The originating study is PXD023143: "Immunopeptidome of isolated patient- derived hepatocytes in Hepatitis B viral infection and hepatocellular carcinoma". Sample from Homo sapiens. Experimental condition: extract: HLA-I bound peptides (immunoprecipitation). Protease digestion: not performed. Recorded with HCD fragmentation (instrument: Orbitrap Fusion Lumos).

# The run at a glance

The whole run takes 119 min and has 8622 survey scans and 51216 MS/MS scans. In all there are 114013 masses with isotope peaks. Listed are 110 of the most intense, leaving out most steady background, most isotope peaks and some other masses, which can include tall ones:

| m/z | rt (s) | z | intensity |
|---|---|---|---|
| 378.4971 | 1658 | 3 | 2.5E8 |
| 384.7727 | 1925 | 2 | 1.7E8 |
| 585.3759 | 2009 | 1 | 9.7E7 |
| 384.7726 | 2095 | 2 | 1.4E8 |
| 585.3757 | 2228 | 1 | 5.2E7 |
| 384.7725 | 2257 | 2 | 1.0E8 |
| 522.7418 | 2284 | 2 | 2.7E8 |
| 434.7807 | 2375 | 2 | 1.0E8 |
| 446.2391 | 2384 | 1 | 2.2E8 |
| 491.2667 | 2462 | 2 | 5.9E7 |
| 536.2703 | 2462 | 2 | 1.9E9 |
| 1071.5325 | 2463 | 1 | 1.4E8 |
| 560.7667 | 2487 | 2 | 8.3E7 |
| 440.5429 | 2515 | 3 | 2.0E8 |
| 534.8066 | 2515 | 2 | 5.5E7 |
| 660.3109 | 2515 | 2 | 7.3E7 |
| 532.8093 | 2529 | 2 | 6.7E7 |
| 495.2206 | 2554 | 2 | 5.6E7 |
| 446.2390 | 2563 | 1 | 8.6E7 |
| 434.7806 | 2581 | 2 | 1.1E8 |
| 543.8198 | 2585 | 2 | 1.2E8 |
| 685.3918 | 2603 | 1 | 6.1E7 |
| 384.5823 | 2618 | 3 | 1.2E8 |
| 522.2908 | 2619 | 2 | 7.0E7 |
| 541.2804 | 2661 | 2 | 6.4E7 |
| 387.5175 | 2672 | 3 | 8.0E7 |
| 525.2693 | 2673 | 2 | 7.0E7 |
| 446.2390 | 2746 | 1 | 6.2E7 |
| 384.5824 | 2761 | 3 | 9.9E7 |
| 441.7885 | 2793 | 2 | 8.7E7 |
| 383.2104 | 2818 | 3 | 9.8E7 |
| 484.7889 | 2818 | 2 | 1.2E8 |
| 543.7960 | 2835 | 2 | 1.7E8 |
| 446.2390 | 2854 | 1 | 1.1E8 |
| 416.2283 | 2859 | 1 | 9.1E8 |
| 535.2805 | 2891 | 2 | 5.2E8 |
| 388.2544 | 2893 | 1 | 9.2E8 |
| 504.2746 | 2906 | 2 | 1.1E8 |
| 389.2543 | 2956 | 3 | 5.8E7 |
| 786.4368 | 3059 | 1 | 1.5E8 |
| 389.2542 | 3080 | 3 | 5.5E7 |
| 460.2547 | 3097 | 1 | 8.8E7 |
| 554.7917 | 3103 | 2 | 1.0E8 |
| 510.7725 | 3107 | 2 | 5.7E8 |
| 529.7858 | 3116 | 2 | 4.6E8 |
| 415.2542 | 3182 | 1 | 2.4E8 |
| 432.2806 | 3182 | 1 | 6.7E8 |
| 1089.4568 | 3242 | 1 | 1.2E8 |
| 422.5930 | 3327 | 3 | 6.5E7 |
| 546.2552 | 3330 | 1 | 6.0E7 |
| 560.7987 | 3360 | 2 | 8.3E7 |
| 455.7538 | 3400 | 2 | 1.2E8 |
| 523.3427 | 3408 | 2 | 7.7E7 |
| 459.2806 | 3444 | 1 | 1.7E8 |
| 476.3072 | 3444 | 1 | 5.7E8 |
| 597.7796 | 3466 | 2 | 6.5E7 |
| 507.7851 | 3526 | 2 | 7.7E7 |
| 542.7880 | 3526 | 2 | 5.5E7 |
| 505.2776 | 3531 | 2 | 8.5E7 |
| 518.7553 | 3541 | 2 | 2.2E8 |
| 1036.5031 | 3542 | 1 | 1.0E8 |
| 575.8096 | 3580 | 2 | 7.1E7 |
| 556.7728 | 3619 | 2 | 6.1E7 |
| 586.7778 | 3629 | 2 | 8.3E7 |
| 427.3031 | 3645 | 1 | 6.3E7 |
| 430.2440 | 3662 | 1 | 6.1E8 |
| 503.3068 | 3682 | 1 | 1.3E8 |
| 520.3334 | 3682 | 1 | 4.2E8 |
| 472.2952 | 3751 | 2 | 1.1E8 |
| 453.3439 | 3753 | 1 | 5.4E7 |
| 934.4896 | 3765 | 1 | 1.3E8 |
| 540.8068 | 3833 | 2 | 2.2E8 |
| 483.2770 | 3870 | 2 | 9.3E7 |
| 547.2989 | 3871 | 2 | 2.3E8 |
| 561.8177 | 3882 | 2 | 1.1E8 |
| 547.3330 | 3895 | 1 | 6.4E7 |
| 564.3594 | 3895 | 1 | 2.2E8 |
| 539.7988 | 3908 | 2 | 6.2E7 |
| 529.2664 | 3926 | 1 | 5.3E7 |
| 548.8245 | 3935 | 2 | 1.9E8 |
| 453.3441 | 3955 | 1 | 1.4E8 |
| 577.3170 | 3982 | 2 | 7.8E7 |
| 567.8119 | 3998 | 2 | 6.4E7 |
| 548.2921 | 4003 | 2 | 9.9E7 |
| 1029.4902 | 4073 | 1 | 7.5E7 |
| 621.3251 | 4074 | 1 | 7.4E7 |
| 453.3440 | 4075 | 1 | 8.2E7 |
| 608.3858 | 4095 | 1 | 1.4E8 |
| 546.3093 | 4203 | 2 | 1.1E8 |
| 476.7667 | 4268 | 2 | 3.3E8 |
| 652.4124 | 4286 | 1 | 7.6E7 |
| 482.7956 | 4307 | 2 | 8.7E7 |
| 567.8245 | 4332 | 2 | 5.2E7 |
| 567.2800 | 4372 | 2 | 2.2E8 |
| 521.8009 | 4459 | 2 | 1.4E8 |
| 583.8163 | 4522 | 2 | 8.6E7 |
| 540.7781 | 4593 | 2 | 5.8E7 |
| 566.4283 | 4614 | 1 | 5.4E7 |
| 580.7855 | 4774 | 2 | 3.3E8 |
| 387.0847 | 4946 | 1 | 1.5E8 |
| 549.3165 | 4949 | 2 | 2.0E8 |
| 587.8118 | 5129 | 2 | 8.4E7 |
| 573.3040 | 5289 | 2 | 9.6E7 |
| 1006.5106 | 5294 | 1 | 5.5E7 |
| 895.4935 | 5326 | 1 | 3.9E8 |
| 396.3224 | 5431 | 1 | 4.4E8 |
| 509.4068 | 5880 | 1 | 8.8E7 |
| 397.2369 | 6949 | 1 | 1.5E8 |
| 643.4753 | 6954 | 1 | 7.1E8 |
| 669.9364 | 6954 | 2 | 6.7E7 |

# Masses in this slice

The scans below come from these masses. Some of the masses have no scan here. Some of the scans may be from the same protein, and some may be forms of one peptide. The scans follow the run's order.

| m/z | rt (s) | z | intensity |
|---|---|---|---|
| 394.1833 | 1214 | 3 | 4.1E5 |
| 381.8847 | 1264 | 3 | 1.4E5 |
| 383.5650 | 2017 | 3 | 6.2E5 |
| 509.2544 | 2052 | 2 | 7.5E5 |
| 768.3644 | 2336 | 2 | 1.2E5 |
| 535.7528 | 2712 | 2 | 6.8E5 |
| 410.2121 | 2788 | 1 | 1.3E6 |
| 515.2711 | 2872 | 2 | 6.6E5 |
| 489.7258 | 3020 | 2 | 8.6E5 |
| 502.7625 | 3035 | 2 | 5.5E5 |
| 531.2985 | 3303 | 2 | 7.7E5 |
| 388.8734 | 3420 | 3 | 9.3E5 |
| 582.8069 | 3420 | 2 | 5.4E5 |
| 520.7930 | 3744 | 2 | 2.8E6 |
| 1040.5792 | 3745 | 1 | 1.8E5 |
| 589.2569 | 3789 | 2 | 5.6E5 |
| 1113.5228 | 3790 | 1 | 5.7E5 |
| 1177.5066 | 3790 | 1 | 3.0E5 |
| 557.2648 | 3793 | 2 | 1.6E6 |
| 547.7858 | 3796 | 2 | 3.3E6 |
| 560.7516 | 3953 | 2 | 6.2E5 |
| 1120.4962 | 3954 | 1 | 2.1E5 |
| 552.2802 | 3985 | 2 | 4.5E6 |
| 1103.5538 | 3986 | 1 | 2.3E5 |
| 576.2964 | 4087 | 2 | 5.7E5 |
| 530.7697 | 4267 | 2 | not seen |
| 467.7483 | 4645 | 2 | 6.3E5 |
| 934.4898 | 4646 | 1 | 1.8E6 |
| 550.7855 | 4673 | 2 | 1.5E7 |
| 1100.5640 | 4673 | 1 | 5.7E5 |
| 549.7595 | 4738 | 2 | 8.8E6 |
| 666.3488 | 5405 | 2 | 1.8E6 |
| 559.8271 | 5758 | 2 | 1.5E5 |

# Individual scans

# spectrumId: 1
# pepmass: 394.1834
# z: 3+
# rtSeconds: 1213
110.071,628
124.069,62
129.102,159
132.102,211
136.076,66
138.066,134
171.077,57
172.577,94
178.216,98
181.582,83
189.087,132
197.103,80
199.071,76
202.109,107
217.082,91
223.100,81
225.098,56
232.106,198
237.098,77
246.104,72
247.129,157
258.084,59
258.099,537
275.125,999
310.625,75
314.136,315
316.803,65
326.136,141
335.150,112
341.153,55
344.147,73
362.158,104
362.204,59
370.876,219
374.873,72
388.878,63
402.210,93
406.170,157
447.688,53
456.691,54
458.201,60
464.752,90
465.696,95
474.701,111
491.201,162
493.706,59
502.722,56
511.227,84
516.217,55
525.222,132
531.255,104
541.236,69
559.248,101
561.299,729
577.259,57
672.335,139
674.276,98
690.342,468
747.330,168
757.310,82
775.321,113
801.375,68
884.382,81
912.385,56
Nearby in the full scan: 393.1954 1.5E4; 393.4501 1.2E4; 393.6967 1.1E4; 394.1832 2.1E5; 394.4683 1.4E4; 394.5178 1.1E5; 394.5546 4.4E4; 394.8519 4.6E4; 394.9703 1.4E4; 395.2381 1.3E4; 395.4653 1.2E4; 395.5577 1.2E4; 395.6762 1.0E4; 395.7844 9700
Assignments:
  275.125 b2
  561.299 y5
  110.071 imm H
  690.342 y6
  132.102 y1
  491.201 b4
  247.129 a2
  672.335 y6-H2O
  138.066 b2++
  189.087 int SE-CO
  525.222 b9++
  474.701 b8++
  362.158 b3
  465.696 b8-H2O++
  172.577 b3-H2O++
  217.082 int SE
  181.582 b3++
  197.103 int HS-CO
  237.098 b4-H2O++
  199.071 int SE-H2O
  310.625 b5++
  344.147 b3-H2O
  246.104 b4++
  801.375 y7-H2O
  458.201 int EGRD
  225.098 int HS
  516.217 b9-H2O++
Match: HHSEEGRDTL
Reliability: confident, 99%
Protein: E3 ubiquitin-protein ligase Praja-2 (PJA2, O43164)

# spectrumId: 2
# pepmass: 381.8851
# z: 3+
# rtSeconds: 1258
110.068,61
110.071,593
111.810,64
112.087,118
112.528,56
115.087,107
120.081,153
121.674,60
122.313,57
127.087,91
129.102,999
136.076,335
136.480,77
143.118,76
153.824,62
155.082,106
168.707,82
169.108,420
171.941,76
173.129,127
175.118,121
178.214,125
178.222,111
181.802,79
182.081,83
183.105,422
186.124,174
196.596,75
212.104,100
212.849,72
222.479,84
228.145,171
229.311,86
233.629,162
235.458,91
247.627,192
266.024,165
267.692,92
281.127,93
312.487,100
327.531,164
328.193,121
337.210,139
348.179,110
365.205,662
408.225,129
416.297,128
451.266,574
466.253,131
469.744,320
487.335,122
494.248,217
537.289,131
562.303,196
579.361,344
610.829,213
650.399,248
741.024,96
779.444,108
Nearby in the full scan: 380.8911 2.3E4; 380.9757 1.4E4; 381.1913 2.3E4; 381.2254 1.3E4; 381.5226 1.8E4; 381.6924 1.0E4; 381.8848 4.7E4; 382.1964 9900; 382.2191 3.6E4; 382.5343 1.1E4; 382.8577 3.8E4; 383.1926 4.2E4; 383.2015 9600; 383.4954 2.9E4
Assignments:
  365.205 b3
  110.071 imm H
  451.266 y3
  183.105 b3++
  579.361 y4
  136.076 imm Y
  650.399 y5
  494.248 b4
  247.627 b4++
  228.145 b2
  337.210 a3
  466.253 a4
  112.087 imm R-NH3
  348.179 b3-NH3
  779.444 y6
  182.081 y1
Match: RAHEAKIRY
Reliability: confident, 99%
Protein: Complement C3 (C3, P01024)

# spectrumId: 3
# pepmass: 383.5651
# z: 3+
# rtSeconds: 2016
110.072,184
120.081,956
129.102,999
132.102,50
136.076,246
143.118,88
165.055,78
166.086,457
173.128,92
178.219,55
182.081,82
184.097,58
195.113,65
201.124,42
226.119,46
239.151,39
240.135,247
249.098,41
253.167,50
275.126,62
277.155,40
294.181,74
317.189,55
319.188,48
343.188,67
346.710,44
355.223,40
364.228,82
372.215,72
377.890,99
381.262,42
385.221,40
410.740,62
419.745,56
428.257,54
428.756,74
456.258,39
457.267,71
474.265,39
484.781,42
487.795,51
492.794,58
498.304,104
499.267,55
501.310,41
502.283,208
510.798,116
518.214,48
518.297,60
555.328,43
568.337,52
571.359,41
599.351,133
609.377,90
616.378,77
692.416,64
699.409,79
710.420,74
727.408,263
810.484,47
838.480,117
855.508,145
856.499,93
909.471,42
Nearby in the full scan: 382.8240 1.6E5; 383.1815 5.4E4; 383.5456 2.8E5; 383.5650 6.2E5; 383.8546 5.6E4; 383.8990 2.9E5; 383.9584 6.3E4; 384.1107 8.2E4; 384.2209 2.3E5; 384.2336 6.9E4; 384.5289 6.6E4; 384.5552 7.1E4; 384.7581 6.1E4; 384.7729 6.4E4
Assignments:
  120.081 imm F
  166.086 y1
  502.283 y8-NH3++
  855.508 b7
  838.480 b7-NH3
  510.798 y8++
  498.304 int LRVE
  377.890 precursor-NH3+++
  609.377 b5-NH3
  364.228 b6++
  710.420 b6-NH3
  294.181 y2
  419.745 b7-NH3++
  428.257 b7++
  381.262 b3-NH3
  355.223 b6-H2O++
  277.155 y2-NH3
  385.221 int RVE
Match: KLRVETQKF
Reliability: fairly confident, 90%
Protein: Formin-binding protein 1 (FNBP1, Q96RU3)

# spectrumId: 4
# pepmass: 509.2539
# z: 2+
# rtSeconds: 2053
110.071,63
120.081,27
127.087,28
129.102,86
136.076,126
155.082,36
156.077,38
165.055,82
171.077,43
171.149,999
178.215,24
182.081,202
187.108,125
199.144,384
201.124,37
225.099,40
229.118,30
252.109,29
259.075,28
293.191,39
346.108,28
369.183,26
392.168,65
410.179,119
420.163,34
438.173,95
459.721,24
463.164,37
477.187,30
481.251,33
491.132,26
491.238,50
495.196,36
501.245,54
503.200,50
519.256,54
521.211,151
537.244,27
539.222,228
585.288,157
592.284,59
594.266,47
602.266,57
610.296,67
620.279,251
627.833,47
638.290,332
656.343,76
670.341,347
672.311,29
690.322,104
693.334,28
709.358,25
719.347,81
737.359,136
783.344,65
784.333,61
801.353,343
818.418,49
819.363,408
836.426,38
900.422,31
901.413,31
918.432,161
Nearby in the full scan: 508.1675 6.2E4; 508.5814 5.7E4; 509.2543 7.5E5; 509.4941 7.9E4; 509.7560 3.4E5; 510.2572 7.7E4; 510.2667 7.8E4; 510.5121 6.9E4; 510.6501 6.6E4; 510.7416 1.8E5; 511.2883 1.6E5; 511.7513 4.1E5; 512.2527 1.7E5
Assignments:
  171.149 a2
  819.363 y7
  199.144 b2
  801.353 y7-H2O
  182.081 y1
  918.432 y8
  737.359 b7
  136.076 imm Y
  410.179 int GNHT
  690.322 y6
  438.173 int EGNH
  719.347 b7-H2O
  110.071 imm H
  519.256 y4
  501.245 y4-H2O
  818.418 b8-H2O
  836.426 b8
  201.124 int TV
  901.413 y8-NH3
  900.422 y8-H2O
  229.118 int VE
  252.109 int NH
  672.311 y6-H2O
  369.183 b7++
  459.721 y8++
Match: VVEGNHTVY
Reliability: confident, 99%
Protein: Cytohesin-1 (CYTH1, Q15438)

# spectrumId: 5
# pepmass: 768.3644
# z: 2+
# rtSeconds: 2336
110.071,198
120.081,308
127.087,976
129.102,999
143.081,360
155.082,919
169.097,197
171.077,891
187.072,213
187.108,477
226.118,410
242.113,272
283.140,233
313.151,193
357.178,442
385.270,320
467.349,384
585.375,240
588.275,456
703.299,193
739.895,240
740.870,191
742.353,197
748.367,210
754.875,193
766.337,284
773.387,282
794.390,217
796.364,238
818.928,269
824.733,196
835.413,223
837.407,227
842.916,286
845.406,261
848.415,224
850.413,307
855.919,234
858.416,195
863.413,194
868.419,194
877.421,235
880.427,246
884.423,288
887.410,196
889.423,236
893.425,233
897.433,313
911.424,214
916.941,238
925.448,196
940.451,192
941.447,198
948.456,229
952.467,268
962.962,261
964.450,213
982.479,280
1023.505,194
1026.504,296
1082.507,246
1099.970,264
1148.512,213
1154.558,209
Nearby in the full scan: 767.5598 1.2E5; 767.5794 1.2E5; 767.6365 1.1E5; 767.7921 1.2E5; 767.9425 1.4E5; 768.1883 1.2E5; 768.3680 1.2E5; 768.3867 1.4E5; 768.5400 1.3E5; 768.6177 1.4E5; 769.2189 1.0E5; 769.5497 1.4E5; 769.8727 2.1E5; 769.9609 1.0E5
Assignments: none
Match: no confident match

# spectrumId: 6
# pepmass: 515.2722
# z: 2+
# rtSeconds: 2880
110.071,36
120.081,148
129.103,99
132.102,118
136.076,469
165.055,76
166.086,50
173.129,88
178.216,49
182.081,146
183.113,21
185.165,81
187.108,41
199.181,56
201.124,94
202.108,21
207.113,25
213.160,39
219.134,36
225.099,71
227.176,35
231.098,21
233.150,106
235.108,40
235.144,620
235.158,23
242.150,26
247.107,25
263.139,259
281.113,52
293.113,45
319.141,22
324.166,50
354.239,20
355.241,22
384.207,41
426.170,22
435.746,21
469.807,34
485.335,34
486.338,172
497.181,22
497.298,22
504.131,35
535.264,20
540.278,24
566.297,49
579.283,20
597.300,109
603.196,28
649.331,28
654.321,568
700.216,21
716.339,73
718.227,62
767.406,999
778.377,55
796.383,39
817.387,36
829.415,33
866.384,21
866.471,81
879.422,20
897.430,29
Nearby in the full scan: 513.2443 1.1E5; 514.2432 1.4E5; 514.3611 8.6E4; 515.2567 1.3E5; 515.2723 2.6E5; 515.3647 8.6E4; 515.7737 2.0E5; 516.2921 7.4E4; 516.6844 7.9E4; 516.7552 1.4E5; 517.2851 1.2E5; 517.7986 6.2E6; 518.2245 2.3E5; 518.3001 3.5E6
Assignments:
  767.406 y7
  235.144 a2
  654.321 y6
  136.076 imm Y
  263.139 b2
  597.300 y5
  866.471 y8
  185.165 int VI-CO
  384.207 y7++
  213.160 int VI
  540.278 y4
  579.283 y5-H2O
Match: YVIGGYTTR
Reliability: confident, 99%
Protein: Kelch-like protein 42 (KLHL42, Q9P2K6)
Likely interfering peptide: SHVLETETI [z=2] - y1 132.102, b2 225.099, y2 233.150, b3 324.166, b5 566.297, b7 796.383, b8 897.430

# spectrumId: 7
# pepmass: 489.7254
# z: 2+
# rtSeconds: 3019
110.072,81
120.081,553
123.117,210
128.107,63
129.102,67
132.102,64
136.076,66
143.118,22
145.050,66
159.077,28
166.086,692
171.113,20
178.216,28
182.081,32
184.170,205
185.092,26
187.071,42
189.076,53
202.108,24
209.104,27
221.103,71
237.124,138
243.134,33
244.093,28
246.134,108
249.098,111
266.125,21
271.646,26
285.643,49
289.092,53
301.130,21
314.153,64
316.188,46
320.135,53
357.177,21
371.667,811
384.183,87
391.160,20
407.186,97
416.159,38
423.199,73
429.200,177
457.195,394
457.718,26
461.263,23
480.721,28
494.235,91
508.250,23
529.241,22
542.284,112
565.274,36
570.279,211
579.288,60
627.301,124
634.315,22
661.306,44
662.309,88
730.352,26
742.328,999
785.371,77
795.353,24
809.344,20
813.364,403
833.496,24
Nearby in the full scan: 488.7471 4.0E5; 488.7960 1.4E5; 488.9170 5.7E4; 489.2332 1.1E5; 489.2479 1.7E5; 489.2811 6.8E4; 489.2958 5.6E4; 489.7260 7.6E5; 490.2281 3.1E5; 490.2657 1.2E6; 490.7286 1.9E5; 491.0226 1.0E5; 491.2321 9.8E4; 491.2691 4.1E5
Assignments:
  742.328 b7
  371.667 b7++
  166.086 y1
  120.081 imm F
  813.364 b8
  457.195 b4
  570.279 b5
  429.200 a4
  237.124 y2
  627.301 b6
  542.284 a5
  249.098 b2
  407.186 b8++
  110.072 imm H
  785.371 a8
  423.199 int HLGD
  221.103 a2
  314.153 b6++
  320.135 b3
  285.643 b5++
  187.071 int DA
  244.093 int GDA
  159.077 int DA-CO
  480.721 precursor-H2O++
  209.104 int HA
  730.352 y7
  795.353 b8-H2O
  143.118 int LG-CO
  357.177 int LGDA
  391.160 y4-H2O
  171.113 int LG
Match: (pyro)-QHAHLGDAF
Reliability: confident, 99%
Protein: Urokinase plasminogen activator surface receptor (PLAUR, Q03405)

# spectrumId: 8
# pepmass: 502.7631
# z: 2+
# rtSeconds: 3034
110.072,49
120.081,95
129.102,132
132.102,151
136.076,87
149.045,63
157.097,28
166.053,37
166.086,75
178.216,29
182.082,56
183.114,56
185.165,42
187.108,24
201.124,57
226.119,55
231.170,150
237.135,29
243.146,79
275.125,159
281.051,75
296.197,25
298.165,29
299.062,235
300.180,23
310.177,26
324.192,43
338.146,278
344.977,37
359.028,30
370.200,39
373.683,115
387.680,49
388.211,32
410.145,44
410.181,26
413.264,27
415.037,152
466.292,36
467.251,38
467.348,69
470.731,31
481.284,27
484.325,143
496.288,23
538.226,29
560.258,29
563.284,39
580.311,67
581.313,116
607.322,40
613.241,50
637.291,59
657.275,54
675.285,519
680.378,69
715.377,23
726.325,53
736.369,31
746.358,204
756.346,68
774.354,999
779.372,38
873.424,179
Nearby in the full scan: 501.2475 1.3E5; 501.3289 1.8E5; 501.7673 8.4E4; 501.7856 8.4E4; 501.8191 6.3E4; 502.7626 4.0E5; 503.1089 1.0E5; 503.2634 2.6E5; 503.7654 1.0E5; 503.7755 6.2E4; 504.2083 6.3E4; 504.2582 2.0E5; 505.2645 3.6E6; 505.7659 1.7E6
Assignments:
  774.354 b7
  675.285 b6
  338.146 b6++
  746.358 a7
  873.424 b8
  275.125 b2
  132.102 y1
  231.170 y2
  756.346 b7-H2O
  657.275 b6-H2O
  110.072 imm H
  387.680 b7++
  370.200 b3-H2O
  388.211 b3
  560.258 b5
Match: HHLGDDVVL
Reliability: confident, 99%
Protein: Beta-galactosidase (GLB1, P16278)

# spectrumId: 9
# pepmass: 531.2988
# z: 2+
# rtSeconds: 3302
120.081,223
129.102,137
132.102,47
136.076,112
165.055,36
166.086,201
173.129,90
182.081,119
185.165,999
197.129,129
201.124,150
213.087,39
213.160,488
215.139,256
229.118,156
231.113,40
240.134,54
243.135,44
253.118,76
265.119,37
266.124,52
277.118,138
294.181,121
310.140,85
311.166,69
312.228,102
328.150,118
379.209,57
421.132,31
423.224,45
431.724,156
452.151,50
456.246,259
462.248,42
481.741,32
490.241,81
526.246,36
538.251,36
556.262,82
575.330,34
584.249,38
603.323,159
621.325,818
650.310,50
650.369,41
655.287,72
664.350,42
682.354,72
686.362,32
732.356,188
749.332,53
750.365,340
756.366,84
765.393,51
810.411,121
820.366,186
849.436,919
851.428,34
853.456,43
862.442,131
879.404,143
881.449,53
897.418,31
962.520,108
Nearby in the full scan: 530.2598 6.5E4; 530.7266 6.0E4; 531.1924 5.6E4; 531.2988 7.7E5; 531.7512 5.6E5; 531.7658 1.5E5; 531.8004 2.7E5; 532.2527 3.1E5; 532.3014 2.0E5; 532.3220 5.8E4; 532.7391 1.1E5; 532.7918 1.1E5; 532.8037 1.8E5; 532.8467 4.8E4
Assignments:
  185.165 a2
  849.436 y7
  621.325 y5
  213.160 b2
  750.365 y6
  456.246 int PTEK
  120.081 imm F
  166.086 y1
  732.356 y6-H2O
  229.118 int VE
  201.124 int VE-CO
  294.181 y2
  328.150 int EPT
  962.520 y8
  312.228 b3
  310.140 int EPT-H2O
  311.166 y5++
  423.224 y3
Match: VIVEPTEKF
Reliability: confident, 99%
Protein: Complement C3 (C3, P01024)

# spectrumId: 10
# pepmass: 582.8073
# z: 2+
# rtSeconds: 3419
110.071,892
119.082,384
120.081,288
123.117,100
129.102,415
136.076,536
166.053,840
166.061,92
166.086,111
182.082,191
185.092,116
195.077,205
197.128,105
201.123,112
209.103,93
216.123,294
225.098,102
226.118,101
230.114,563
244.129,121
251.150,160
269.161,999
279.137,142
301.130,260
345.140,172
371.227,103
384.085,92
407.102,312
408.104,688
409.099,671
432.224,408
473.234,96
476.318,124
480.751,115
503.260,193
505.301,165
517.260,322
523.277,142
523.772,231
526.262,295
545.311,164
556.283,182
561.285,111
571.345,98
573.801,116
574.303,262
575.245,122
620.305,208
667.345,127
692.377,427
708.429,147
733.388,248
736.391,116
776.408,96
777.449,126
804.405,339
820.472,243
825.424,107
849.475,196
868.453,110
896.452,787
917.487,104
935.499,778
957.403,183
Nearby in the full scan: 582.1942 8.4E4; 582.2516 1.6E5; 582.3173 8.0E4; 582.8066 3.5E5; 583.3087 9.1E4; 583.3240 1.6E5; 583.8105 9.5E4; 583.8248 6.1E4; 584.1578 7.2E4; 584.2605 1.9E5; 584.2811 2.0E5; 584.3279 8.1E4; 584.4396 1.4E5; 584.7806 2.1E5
Assignments:
  269.161 y2
  110.071 imm H
  896.452 b7
  935.499 y7
  230.114 b2
  136.076 imm Y
  692.377 y5
  432.224 y3
  517.260 b8++
  120.081 imm F
  301.130 int YH
  733.388 b6
  820.472 y6
  523.772 y8-NH3++
  620.305 b5
  345.140 b3
  545.311 y4
  251.150 y2-H2O
  523.277 y8-H2O++
  244.129 int DK
  573.801 precursor-H2O++
  561.285 int FIYH
  868.453 a7
  917.487 y7-H2O
  473.234 b4
Match: TQDKFIYHL
Reliability: confident, 99%
Protein: Spermatogenesis-associated protein 6 (SPATA6, Q9NWH7)

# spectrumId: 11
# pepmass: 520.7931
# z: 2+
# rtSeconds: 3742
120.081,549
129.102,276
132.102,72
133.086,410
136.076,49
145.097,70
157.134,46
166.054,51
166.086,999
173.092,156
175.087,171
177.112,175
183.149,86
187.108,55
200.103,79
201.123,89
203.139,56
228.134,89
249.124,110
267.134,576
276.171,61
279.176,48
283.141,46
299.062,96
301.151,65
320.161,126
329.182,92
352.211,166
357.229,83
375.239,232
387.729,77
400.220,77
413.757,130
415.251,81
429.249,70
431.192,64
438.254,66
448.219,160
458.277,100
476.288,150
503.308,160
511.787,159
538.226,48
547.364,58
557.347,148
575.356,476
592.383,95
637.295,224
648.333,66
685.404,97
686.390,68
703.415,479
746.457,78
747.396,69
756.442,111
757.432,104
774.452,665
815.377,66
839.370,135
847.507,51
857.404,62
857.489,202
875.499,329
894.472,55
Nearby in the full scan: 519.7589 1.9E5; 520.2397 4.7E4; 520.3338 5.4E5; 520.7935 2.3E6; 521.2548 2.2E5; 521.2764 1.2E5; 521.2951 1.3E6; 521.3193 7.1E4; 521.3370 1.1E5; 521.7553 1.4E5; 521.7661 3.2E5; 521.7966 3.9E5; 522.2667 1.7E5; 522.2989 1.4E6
Assignments:
  166.086 y1
  774.452 b7
  267.134 y2
  120.081 imm F
  703.415 b6
  575.356 b5
  875.499 b8
  375.239 b3
  857.489 b8-H2O
  352.211 b6++
  448.219 y4-H2O
  511.787 precursor-H2O++
  173.092 int AT
  476.288 b4
  557.347 b5-H2O
  320.161 y3-H2O
  756.442 b7-H2O
  249.124 y2-H2O
  757.432 b7-NH3
  458.277 b4-H2O
  685.404 b6-H2O
  329.182 int TVQ
  201.123 int VT
  228.134 int VQ
  357.229 b3-H2O
  200.103 int QA
  746.457 a7
  400.220 int TVQA
  387.729 b7++
  145.097 int AT-CO
  429.249 b8-H2O++
  686.390 b6-NH3
  438.254 b8++
  648.333 y6-H2O
  301.151 int QAT
  276.171 b2
  547.364 a5
  894.472 y8-H2O
  847.507 a8
  279.176 b5-H2O++
  283.141 int QAT-H2O
Match: KFVTVQATF
Reliability: confident, 99%
Protein: Complement C3 (C3, P01024)

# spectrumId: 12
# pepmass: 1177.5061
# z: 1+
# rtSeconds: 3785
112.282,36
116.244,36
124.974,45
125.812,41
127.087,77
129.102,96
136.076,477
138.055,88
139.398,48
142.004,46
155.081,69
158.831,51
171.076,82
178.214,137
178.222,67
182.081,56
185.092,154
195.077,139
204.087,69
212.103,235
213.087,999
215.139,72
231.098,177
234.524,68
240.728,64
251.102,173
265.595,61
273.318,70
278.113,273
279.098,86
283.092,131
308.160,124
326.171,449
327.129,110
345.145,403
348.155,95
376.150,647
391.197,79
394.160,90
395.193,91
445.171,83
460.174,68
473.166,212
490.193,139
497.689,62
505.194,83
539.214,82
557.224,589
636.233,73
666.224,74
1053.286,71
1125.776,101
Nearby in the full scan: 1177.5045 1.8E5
Assignments:
  376.150 int PDY
  557.224 y4
  136.076 imm Y
  345.145 y2
  231.098 b2
  490.193 int YNPD
  327.129 int NPD
  539.214 y4-H2O
  391.197 int IYN
  460.174 y3
  182.081 y1
Match: ETIYNPDYY
Reliability: fairly confident, 95%
Protein: Histidine protein methyltransferase 1 homolog (METTL18, O95568)

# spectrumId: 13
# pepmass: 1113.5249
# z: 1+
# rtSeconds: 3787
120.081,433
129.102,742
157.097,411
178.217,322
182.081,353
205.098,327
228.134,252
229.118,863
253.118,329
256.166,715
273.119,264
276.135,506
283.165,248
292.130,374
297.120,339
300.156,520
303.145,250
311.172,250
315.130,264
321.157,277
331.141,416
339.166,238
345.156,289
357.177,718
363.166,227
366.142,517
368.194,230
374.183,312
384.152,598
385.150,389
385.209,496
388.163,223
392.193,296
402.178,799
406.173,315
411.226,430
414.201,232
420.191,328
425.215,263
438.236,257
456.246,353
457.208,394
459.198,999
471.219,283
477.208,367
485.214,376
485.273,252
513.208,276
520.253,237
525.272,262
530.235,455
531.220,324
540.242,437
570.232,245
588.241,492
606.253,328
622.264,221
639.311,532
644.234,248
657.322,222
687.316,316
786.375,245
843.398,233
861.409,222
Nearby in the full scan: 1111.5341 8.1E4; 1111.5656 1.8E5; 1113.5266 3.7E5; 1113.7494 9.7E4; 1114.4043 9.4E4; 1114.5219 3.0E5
Assignments:
  129.102 a2
  357.177 int VEAG
  256.166 b3
  639.311 b8-H2O
  300.156 int VEA
  276.135 int FGA
  385.209 b4
  120.081 imm F
  157.097 b2
  457.208 y4
  292.130 y3-H2O
  182.081 y1
  456.246 b5
  253.118 y2
  315.130 int EAGG
  273.119 int AGGS
  786.375 b9-H2O
  843.398 b10-H2O
  363.166 int SFGA
  657.322 b8
  861.409 b10
Match: GVVEAGGSFGAY
Reliability: confident, 99%
Protein: Major centromere autoantigen B (CENPB, P07199)

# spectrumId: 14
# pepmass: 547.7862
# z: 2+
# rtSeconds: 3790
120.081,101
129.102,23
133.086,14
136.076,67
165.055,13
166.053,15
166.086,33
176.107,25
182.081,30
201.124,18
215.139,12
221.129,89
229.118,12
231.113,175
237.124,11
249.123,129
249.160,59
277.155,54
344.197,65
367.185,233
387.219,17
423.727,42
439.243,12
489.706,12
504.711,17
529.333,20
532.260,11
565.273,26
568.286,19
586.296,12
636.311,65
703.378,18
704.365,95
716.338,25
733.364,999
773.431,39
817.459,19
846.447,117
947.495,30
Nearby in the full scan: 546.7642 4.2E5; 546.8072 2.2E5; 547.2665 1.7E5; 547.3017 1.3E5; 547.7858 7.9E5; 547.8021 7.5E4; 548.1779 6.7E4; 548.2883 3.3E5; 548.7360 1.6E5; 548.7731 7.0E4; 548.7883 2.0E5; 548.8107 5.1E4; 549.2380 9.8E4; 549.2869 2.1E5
Assignments:
  733.364 y6
  367.185 y6++
  231.113 b2-H2O
  249.123 b2
  846.447 y7
  120.081 imm F
  221.129 a2
  636.311 y5
  344.197 b3-H2O
  423.727 y7++
  166.086 y1
  947.495 y8
  565.273 y4
  716.338 y6-NH3
  568.286 int PANRE
  439.243 int PANR
  215.139 int TI
Match: FTIPANREF
Reliability: confident, 99%
Protein: Complement C3 (C3, P01024)

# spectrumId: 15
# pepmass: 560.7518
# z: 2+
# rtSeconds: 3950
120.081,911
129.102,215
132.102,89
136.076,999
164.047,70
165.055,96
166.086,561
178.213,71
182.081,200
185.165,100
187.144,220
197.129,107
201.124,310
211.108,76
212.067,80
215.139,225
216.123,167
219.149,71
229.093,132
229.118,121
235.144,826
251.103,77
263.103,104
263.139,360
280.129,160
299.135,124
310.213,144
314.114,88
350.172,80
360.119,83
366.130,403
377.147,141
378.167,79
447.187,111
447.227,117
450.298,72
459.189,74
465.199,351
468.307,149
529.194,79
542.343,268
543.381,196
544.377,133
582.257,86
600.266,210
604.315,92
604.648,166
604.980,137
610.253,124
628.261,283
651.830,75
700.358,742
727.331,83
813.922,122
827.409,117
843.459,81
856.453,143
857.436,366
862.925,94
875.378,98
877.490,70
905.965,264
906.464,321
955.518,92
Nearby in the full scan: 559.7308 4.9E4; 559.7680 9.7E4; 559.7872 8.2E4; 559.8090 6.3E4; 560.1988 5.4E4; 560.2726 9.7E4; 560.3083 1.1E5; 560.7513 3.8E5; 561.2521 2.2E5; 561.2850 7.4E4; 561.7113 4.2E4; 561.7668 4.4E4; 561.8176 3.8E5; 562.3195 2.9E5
Assignments:
  136.076 imm Y
  120.081 imm F
  235.144 a2
  166.086 y1
  366.130 int YSD
  263.139 b2
  465.199 b4
  628.261 b5
  600.266 a5
  280.129 y2
  377.147 y3-NH3
  610.253 b5-H2O
  447.187 b4-H2O
  263.103 y2-NH3
  727.331 b6
  350.172 b3
  378.167 int DYV
  529.194 int YSDY
Match: VYSDYVNNF
Reliability: confident, 99%
Protein: Rho guanine nucleotide exchange factor 10-like protein (ARHGEF10L, Q9HCE6)

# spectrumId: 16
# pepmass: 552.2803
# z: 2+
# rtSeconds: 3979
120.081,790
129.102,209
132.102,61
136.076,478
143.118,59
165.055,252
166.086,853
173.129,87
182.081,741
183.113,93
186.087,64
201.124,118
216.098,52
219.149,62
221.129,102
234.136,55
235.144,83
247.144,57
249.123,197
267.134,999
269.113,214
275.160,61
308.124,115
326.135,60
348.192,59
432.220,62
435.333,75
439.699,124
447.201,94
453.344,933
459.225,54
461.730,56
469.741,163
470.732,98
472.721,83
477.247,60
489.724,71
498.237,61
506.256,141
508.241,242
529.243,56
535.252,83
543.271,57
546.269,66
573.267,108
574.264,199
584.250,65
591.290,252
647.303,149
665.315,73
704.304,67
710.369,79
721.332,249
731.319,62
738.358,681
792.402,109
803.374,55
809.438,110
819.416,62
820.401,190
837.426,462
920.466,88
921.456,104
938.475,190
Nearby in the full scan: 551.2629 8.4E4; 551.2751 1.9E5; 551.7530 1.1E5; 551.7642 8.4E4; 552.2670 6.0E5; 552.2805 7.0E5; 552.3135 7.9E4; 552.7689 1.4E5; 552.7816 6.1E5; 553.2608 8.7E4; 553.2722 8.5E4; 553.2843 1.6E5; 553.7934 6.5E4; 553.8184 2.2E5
Assignments:
  267.134 y2
  166.086 y1
  120.081 imm F
  738.358 b6
  136.076 imm Y
  837.426 b7
  591.290 b5
  721.332 b6-NH3
  574.264 b5-NH3
  249.123 y2-H2O
  938.475 b8
  820.401 b7-NH3
  469.741 b8++
  201.124 int VT
  809.438 a7
  921.456 b8-NH3
  447.201 int NANF
  183.113 int VT-H2O
  920.466 b8-H2O
  173.129 int VT-CO
  186.087 int NA
  819.416 b7-H2O
  219.149 int FV-CO
  477.247 b4
  348.192 y3-H2O
  543.271 precursor-H2O++
  247.144 int FV
Match: KYNANFVTF
Reliability: confident, 99%
Protein: Lysine-specific demethylase 2A (KDM2A, Q9Y2K7)

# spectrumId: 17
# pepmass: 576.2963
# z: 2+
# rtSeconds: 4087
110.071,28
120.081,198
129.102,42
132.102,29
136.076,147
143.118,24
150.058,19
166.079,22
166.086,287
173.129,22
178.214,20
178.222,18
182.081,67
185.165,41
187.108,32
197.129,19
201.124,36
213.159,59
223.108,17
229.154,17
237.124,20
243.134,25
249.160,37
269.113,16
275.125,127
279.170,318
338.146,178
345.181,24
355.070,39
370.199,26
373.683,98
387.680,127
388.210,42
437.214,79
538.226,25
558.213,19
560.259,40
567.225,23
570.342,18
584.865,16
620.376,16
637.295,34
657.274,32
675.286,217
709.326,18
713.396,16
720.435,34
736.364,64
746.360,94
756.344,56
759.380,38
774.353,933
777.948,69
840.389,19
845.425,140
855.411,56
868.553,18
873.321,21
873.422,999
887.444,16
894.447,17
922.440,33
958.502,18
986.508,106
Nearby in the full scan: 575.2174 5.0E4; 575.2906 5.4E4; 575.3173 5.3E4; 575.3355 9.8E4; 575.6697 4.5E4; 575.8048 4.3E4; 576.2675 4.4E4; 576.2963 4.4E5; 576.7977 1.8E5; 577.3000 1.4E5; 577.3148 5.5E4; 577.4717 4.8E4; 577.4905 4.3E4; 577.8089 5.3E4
Against scan 8, the neutral mass is about 147.07 Da heavier. Recurring here: scan 8's b2, b3, b5, b6, b6++, b7, b7++ and b8. Shifted by that mass: that scan's y1 to 279.170 (y2 here).
Assignments:
  873.422 b8
  774.353 b7
  279.170 y2
  166.086 y1
  675.286 b6
  120.081 imm F
  338.146 b6++
  845.425 a8
  275.125 b2
  387.680 b7++
  986.508 b9
  746.360 a7
  437.214 b8++
  213.159 int VL
  855.411 b8-H2O
  756.344 b7-H2O
  388.210 b3
  185.165 int VL-CO
  560.259 b5
  657.274 b6-H2O
  110.071 imm H
  370.199 b3-H2O
Match: HHLGDDVVLF
Reliability: confident, 99%
Protein: Beta-galactosidase (GLB1, P16278)

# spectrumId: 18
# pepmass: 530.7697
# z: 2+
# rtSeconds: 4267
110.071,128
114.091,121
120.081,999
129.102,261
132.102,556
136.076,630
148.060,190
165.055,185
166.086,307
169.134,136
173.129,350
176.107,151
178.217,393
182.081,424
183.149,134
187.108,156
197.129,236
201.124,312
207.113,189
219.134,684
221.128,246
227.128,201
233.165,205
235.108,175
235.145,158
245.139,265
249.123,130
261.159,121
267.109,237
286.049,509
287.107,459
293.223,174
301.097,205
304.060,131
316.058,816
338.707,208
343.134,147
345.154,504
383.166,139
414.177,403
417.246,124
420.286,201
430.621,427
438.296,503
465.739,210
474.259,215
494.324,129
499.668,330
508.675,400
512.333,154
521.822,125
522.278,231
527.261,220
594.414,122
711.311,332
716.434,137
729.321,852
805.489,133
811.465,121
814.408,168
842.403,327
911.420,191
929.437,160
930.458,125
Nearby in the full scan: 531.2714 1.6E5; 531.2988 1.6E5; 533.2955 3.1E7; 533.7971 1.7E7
Assignments:
  120.081 imm F
  729.321 b6
  219.134 y2
  132.102 y1
  414.177 b3
  711.311 b6-H2O
  842.403 b7
  201.124 y2-H2O
  267.109 b2
  527.261 b4
  911.420 b8-H2O
  814.408 a7
  929.437 b8
  110.071 imm H
  114.091 y1-H2O
Match: EHFISDLSI
Reliability: confident, 98%
Protein: Lysine-specific demethylase 2A (KDM2A, Q9Y2K7)

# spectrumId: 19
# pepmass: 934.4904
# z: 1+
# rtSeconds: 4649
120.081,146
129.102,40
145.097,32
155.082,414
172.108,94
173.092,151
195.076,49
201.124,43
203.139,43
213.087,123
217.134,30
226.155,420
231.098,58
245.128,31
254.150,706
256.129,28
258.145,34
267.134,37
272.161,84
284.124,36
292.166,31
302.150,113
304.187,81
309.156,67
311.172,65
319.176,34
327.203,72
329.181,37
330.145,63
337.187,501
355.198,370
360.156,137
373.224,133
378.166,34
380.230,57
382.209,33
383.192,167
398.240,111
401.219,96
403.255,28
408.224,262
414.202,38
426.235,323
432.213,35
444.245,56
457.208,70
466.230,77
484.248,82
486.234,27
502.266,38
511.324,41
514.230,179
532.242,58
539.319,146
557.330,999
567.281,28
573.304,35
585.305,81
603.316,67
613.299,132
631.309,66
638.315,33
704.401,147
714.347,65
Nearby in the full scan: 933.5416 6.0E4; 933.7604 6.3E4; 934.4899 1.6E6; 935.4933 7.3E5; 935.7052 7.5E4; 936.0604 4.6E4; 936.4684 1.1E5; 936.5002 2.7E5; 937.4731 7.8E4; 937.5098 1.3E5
Assignments:
  557.330 y6
  254.150 int PGV
  355.198 int PGVT
  426.235 int PGVTA
  514.230 b5-H2O
  704.401 y7
  120.081 imm F
  539.319 y6-H2O
  613.299 b6-H2O
  302.150 int FPG
  401.219 int FPGV
  272.161 int VTA
  304.187 y3
  457.208 b4-H2O
  603.316 a6
  631.309 b6
  714.347 b7-H2O
  532.242 b5
  231.098 b2
  203.139 y2
  329.181 int GVTA
  378.166 b3
  258.145 int GVT
  403.255 y4
Match: ETFPGVTAL
Reliability: confident, 99%
Protein: Major histocompatibility complex class I-related protein 1 (MR1, Q95460)

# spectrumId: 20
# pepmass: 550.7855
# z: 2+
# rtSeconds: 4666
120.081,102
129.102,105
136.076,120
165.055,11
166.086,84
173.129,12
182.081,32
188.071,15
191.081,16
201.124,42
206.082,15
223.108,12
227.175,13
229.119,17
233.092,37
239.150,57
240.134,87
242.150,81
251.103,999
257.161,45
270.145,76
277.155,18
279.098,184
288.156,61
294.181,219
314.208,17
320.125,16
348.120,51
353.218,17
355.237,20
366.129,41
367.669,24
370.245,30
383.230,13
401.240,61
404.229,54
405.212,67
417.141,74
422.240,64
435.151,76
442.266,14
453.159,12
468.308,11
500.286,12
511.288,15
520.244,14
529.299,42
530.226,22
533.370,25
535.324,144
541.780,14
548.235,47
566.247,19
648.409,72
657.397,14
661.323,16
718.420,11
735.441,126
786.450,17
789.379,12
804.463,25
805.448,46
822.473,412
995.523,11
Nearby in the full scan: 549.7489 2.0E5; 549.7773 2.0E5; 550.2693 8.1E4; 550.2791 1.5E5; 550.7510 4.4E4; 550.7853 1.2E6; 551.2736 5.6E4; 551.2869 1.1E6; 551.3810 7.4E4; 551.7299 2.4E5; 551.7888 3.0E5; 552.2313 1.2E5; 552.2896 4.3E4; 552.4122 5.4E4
Assignments:
  251.103 a2
  822.473 y7
  294.181 y2
  279.098 b2
  535.324 y4
  735.441 y6
  136.076 imm Y
  120.081 imm F
  166.086 y1
  242.150 int LQ
  435.151 b4-H2O
  270.145 int SSI-H2O
  648.409 y5
  405.212 y3-NH3
  422.240 y3
  401.240 int SSIL
  288.156 int SSI
  404.229 y3-H2O
  348.120 b3-H2O
  548.235 b5-H2O
  805.448 y7-NH3
  257.161 int QK
  201.124 int SI
  366.129 b3
  370.245 int LQK
  804.463 y7-H2O
  355.237 int ILQ
  566.247 b5
  277.155 y2-NH3
  314.208 int SIL
  661.323 b6-H2O
  541.780 precursor-H2O++
  442.266 int SILQ
  227.175 int IL
  789.379 b7-H2O
  453.159 b4
  173.129 int SI-CO
  718.420 y6-NH3
Match: DYSSILQKF
Reliability: confident, 99%
Protein: Formin-binding protein 1 (FNBP1, Q96RU3)

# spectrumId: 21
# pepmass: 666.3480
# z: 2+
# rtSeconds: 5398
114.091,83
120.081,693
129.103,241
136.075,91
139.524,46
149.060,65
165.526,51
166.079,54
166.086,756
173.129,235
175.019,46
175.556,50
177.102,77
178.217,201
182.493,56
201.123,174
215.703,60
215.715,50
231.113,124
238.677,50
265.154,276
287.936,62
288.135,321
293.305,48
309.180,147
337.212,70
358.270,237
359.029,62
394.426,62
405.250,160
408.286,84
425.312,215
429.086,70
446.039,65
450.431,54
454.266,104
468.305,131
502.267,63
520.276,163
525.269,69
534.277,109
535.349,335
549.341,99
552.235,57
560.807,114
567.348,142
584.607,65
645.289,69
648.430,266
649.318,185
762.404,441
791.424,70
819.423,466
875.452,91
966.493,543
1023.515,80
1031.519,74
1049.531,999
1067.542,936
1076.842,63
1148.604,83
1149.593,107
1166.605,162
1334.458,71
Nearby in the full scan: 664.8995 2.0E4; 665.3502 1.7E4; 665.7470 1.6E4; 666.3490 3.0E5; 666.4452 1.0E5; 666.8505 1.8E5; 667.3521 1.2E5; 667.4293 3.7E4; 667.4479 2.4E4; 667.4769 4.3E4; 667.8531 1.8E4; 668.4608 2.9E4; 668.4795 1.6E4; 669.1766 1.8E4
Assignments:
  1049.531 b9-H2O
  1067.542 b9
  166.086 y1
  120.081 imm F
  966.493 b8
  819.423 b7
  762.404 b6
  265.154 y2
  173.129 int TV-CO
  649.318 b5
  201.123 int TV
  520.276 b4
  1166.605 b10
  405.250 b3
  534.277 b9++
  1149.593 b10-NH3
  136.075 imm Y
  1148.604 b10-H2O
  791.424 a7
  525.269 b9-H2O++
  502.267 b4-H2O
Match: KYLDELGFTVF
Reliability: confident, 99%
Protein: 17-beta-hydroxysteroid dehydrogenase type 2 (HSD17B2, P37059)

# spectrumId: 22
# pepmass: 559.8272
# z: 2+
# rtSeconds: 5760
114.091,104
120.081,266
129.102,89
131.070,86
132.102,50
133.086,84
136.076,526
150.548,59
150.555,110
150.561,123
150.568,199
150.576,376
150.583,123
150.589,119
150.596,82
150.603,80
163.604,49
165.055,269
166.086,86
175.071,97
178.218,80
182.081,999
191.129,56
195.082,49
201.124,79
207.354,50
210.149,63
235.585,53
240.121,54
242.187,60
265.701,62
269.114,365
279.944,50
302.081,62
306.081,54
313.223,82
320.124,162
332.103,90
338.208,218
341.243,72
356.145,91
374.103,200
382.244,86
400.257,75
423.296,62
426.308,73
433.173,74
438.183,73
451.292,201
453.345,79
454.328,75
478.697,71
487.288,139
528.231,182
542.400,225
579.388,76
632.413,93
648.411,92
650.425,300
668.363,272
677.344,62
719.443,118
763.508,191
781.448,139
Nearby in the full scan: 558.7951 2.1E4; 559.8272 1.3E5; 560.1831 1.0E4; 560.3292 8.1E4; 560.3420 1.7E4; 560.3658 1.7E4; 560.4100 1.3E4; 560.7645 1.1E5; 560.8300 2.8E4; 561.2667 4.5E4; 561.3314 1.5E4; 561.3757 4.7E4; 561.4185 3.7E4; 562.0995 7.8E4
Assignments:
  182.081 y1
  136.076 imm Y
  269.114 y2
  650.425 b6
  668.363 y6
  338.208 b3
  451.292 b4
  763.508 b7
  781.448 y7
  632.413 b6-H2O
  356.145 y3
  313.223 int LKA
  579.388 b5
  400.257 int KAIS
  426.308 int ILKA
  423.296 a4
Match: (pyro)-QLILKAISSY
Reliability: confident, 99%
Protein: Core histone macro-H2A.1 (MACROH2A1, O75367)

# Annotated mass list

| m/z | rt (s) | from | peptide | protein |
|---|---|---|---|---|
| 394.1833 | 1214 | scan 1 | HHSEEGRDTL | PJA2 |
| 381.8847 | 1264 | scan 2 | RAHEAKIRY | C3 |
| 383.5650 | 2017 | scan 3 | KLRVETQKF | FNBP1 |
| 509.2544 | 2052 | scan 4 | VVEGNHTVY | CYTH1 |
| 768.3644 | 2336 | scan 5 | unassigned | - |
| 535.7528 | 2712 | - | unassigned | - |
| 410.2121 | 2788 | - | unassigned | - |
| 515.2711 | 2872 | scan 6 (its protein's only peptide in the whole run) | YVIGGYTTR | KLHL42 (rests on one peptide) |
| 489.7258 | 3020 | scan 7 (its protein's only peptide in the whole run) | (pyro)-QHAHLGDAF | PLAUR (rests on one peptide) |
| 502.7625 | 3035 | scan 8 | HHLGDDVVL | GLB1 |
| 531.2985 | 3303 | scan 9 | VIVEPTEKF | C3 |
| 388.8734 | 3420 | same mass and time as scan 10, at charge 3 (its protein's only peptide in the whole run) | TQDKFIYHL | SPATA6 (rests on one peptide) |
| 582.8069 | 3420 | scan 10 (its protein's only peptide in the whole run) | TQDKFIYHL | SPATA6 (rests on one peptide) |
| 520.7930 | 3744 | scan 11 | KFVTVQATF | C3 |
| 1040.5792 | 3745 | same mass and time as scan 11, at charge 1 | KFVTVQATF | C3 |
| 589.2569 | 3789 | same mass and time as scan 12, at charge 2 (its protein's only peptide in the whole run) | ETIYNPDYY | METTL18 (rests on one peptide) |
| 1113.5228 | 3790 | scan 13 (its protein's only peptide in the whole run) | GVVEAGGSFGAY | CENPB (rests on one peptide) |
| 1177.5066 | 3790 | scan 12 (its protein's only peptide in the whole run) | ETIYNPDYY | METTL18 (rests on one peptide) |
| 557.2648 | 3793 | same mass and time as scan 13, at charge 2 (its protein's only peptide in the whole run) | GVVEAGGSFGAY | CENPB (rests on one peptide) |
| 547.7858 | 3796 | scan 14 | FTIPANREF | C3 |
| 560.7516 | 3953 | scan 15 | VYSDYVNNF | ARHGEF10L |
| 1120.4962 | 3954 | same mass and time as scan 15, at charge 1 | VYSDYVNNF | ARHGEF10L |
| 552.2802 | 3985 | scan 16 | KYNANFVTF | KDM2A |
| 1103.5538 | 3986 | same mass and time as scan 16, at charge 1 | KYNANFVTF | KDM2A |
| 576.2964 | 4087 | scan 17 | HHLGDDVVLF | GLB1 |
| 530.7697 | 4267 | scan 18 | EHFISDLSI | KDM2A |
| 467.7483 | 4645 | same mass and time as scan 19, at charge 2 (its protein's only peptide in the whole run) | ETFPGVTAL | MR1 (rests on one peptide) |
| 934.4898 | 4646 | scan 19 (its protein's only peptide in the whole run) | ETFPGVTAL | MR1 (rests on one peptide) |
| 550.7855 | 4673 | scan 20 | DYSSILQKF | FNBP1 |
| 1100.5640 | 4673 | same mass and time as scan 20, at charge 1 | DYSSILQKF | FNBP1 |
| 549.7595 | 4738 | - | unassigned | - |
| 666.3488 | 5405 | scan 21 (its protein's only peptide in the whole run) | KYLDELGFTVF | HSD17B2 (rests on one peptide) |
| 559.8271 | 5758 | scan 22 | (pyro)-QLILKAISSY | MACROH2A1 |

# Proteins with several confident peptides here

- Scans 2, 9, 11 and 14: 4 peptides of Complement C3 (C3, P01024). These scans cover residues 88-96, 104-112, 234-242 and 481-489 of its 1663 residues.
- Scans 3 and 20: 2 peptides of Formin-binding protein 1 (FNBP1, Q96RU3). These scans cover residues 189-197 and 467-475 of its 617 residues.
- Scans 8 and 17: 2 peptides of Beta-galactosidase (GLB1, P16278). These scans cover residues 209-218 of its 677 residues.
- Scans 16 and 18: 2 peptides of Lysine-specific demethylase 2A (KDM2A, Q9Y2K7). These scans cover residues 48-56 and 1138-1146 of its 1162 residues.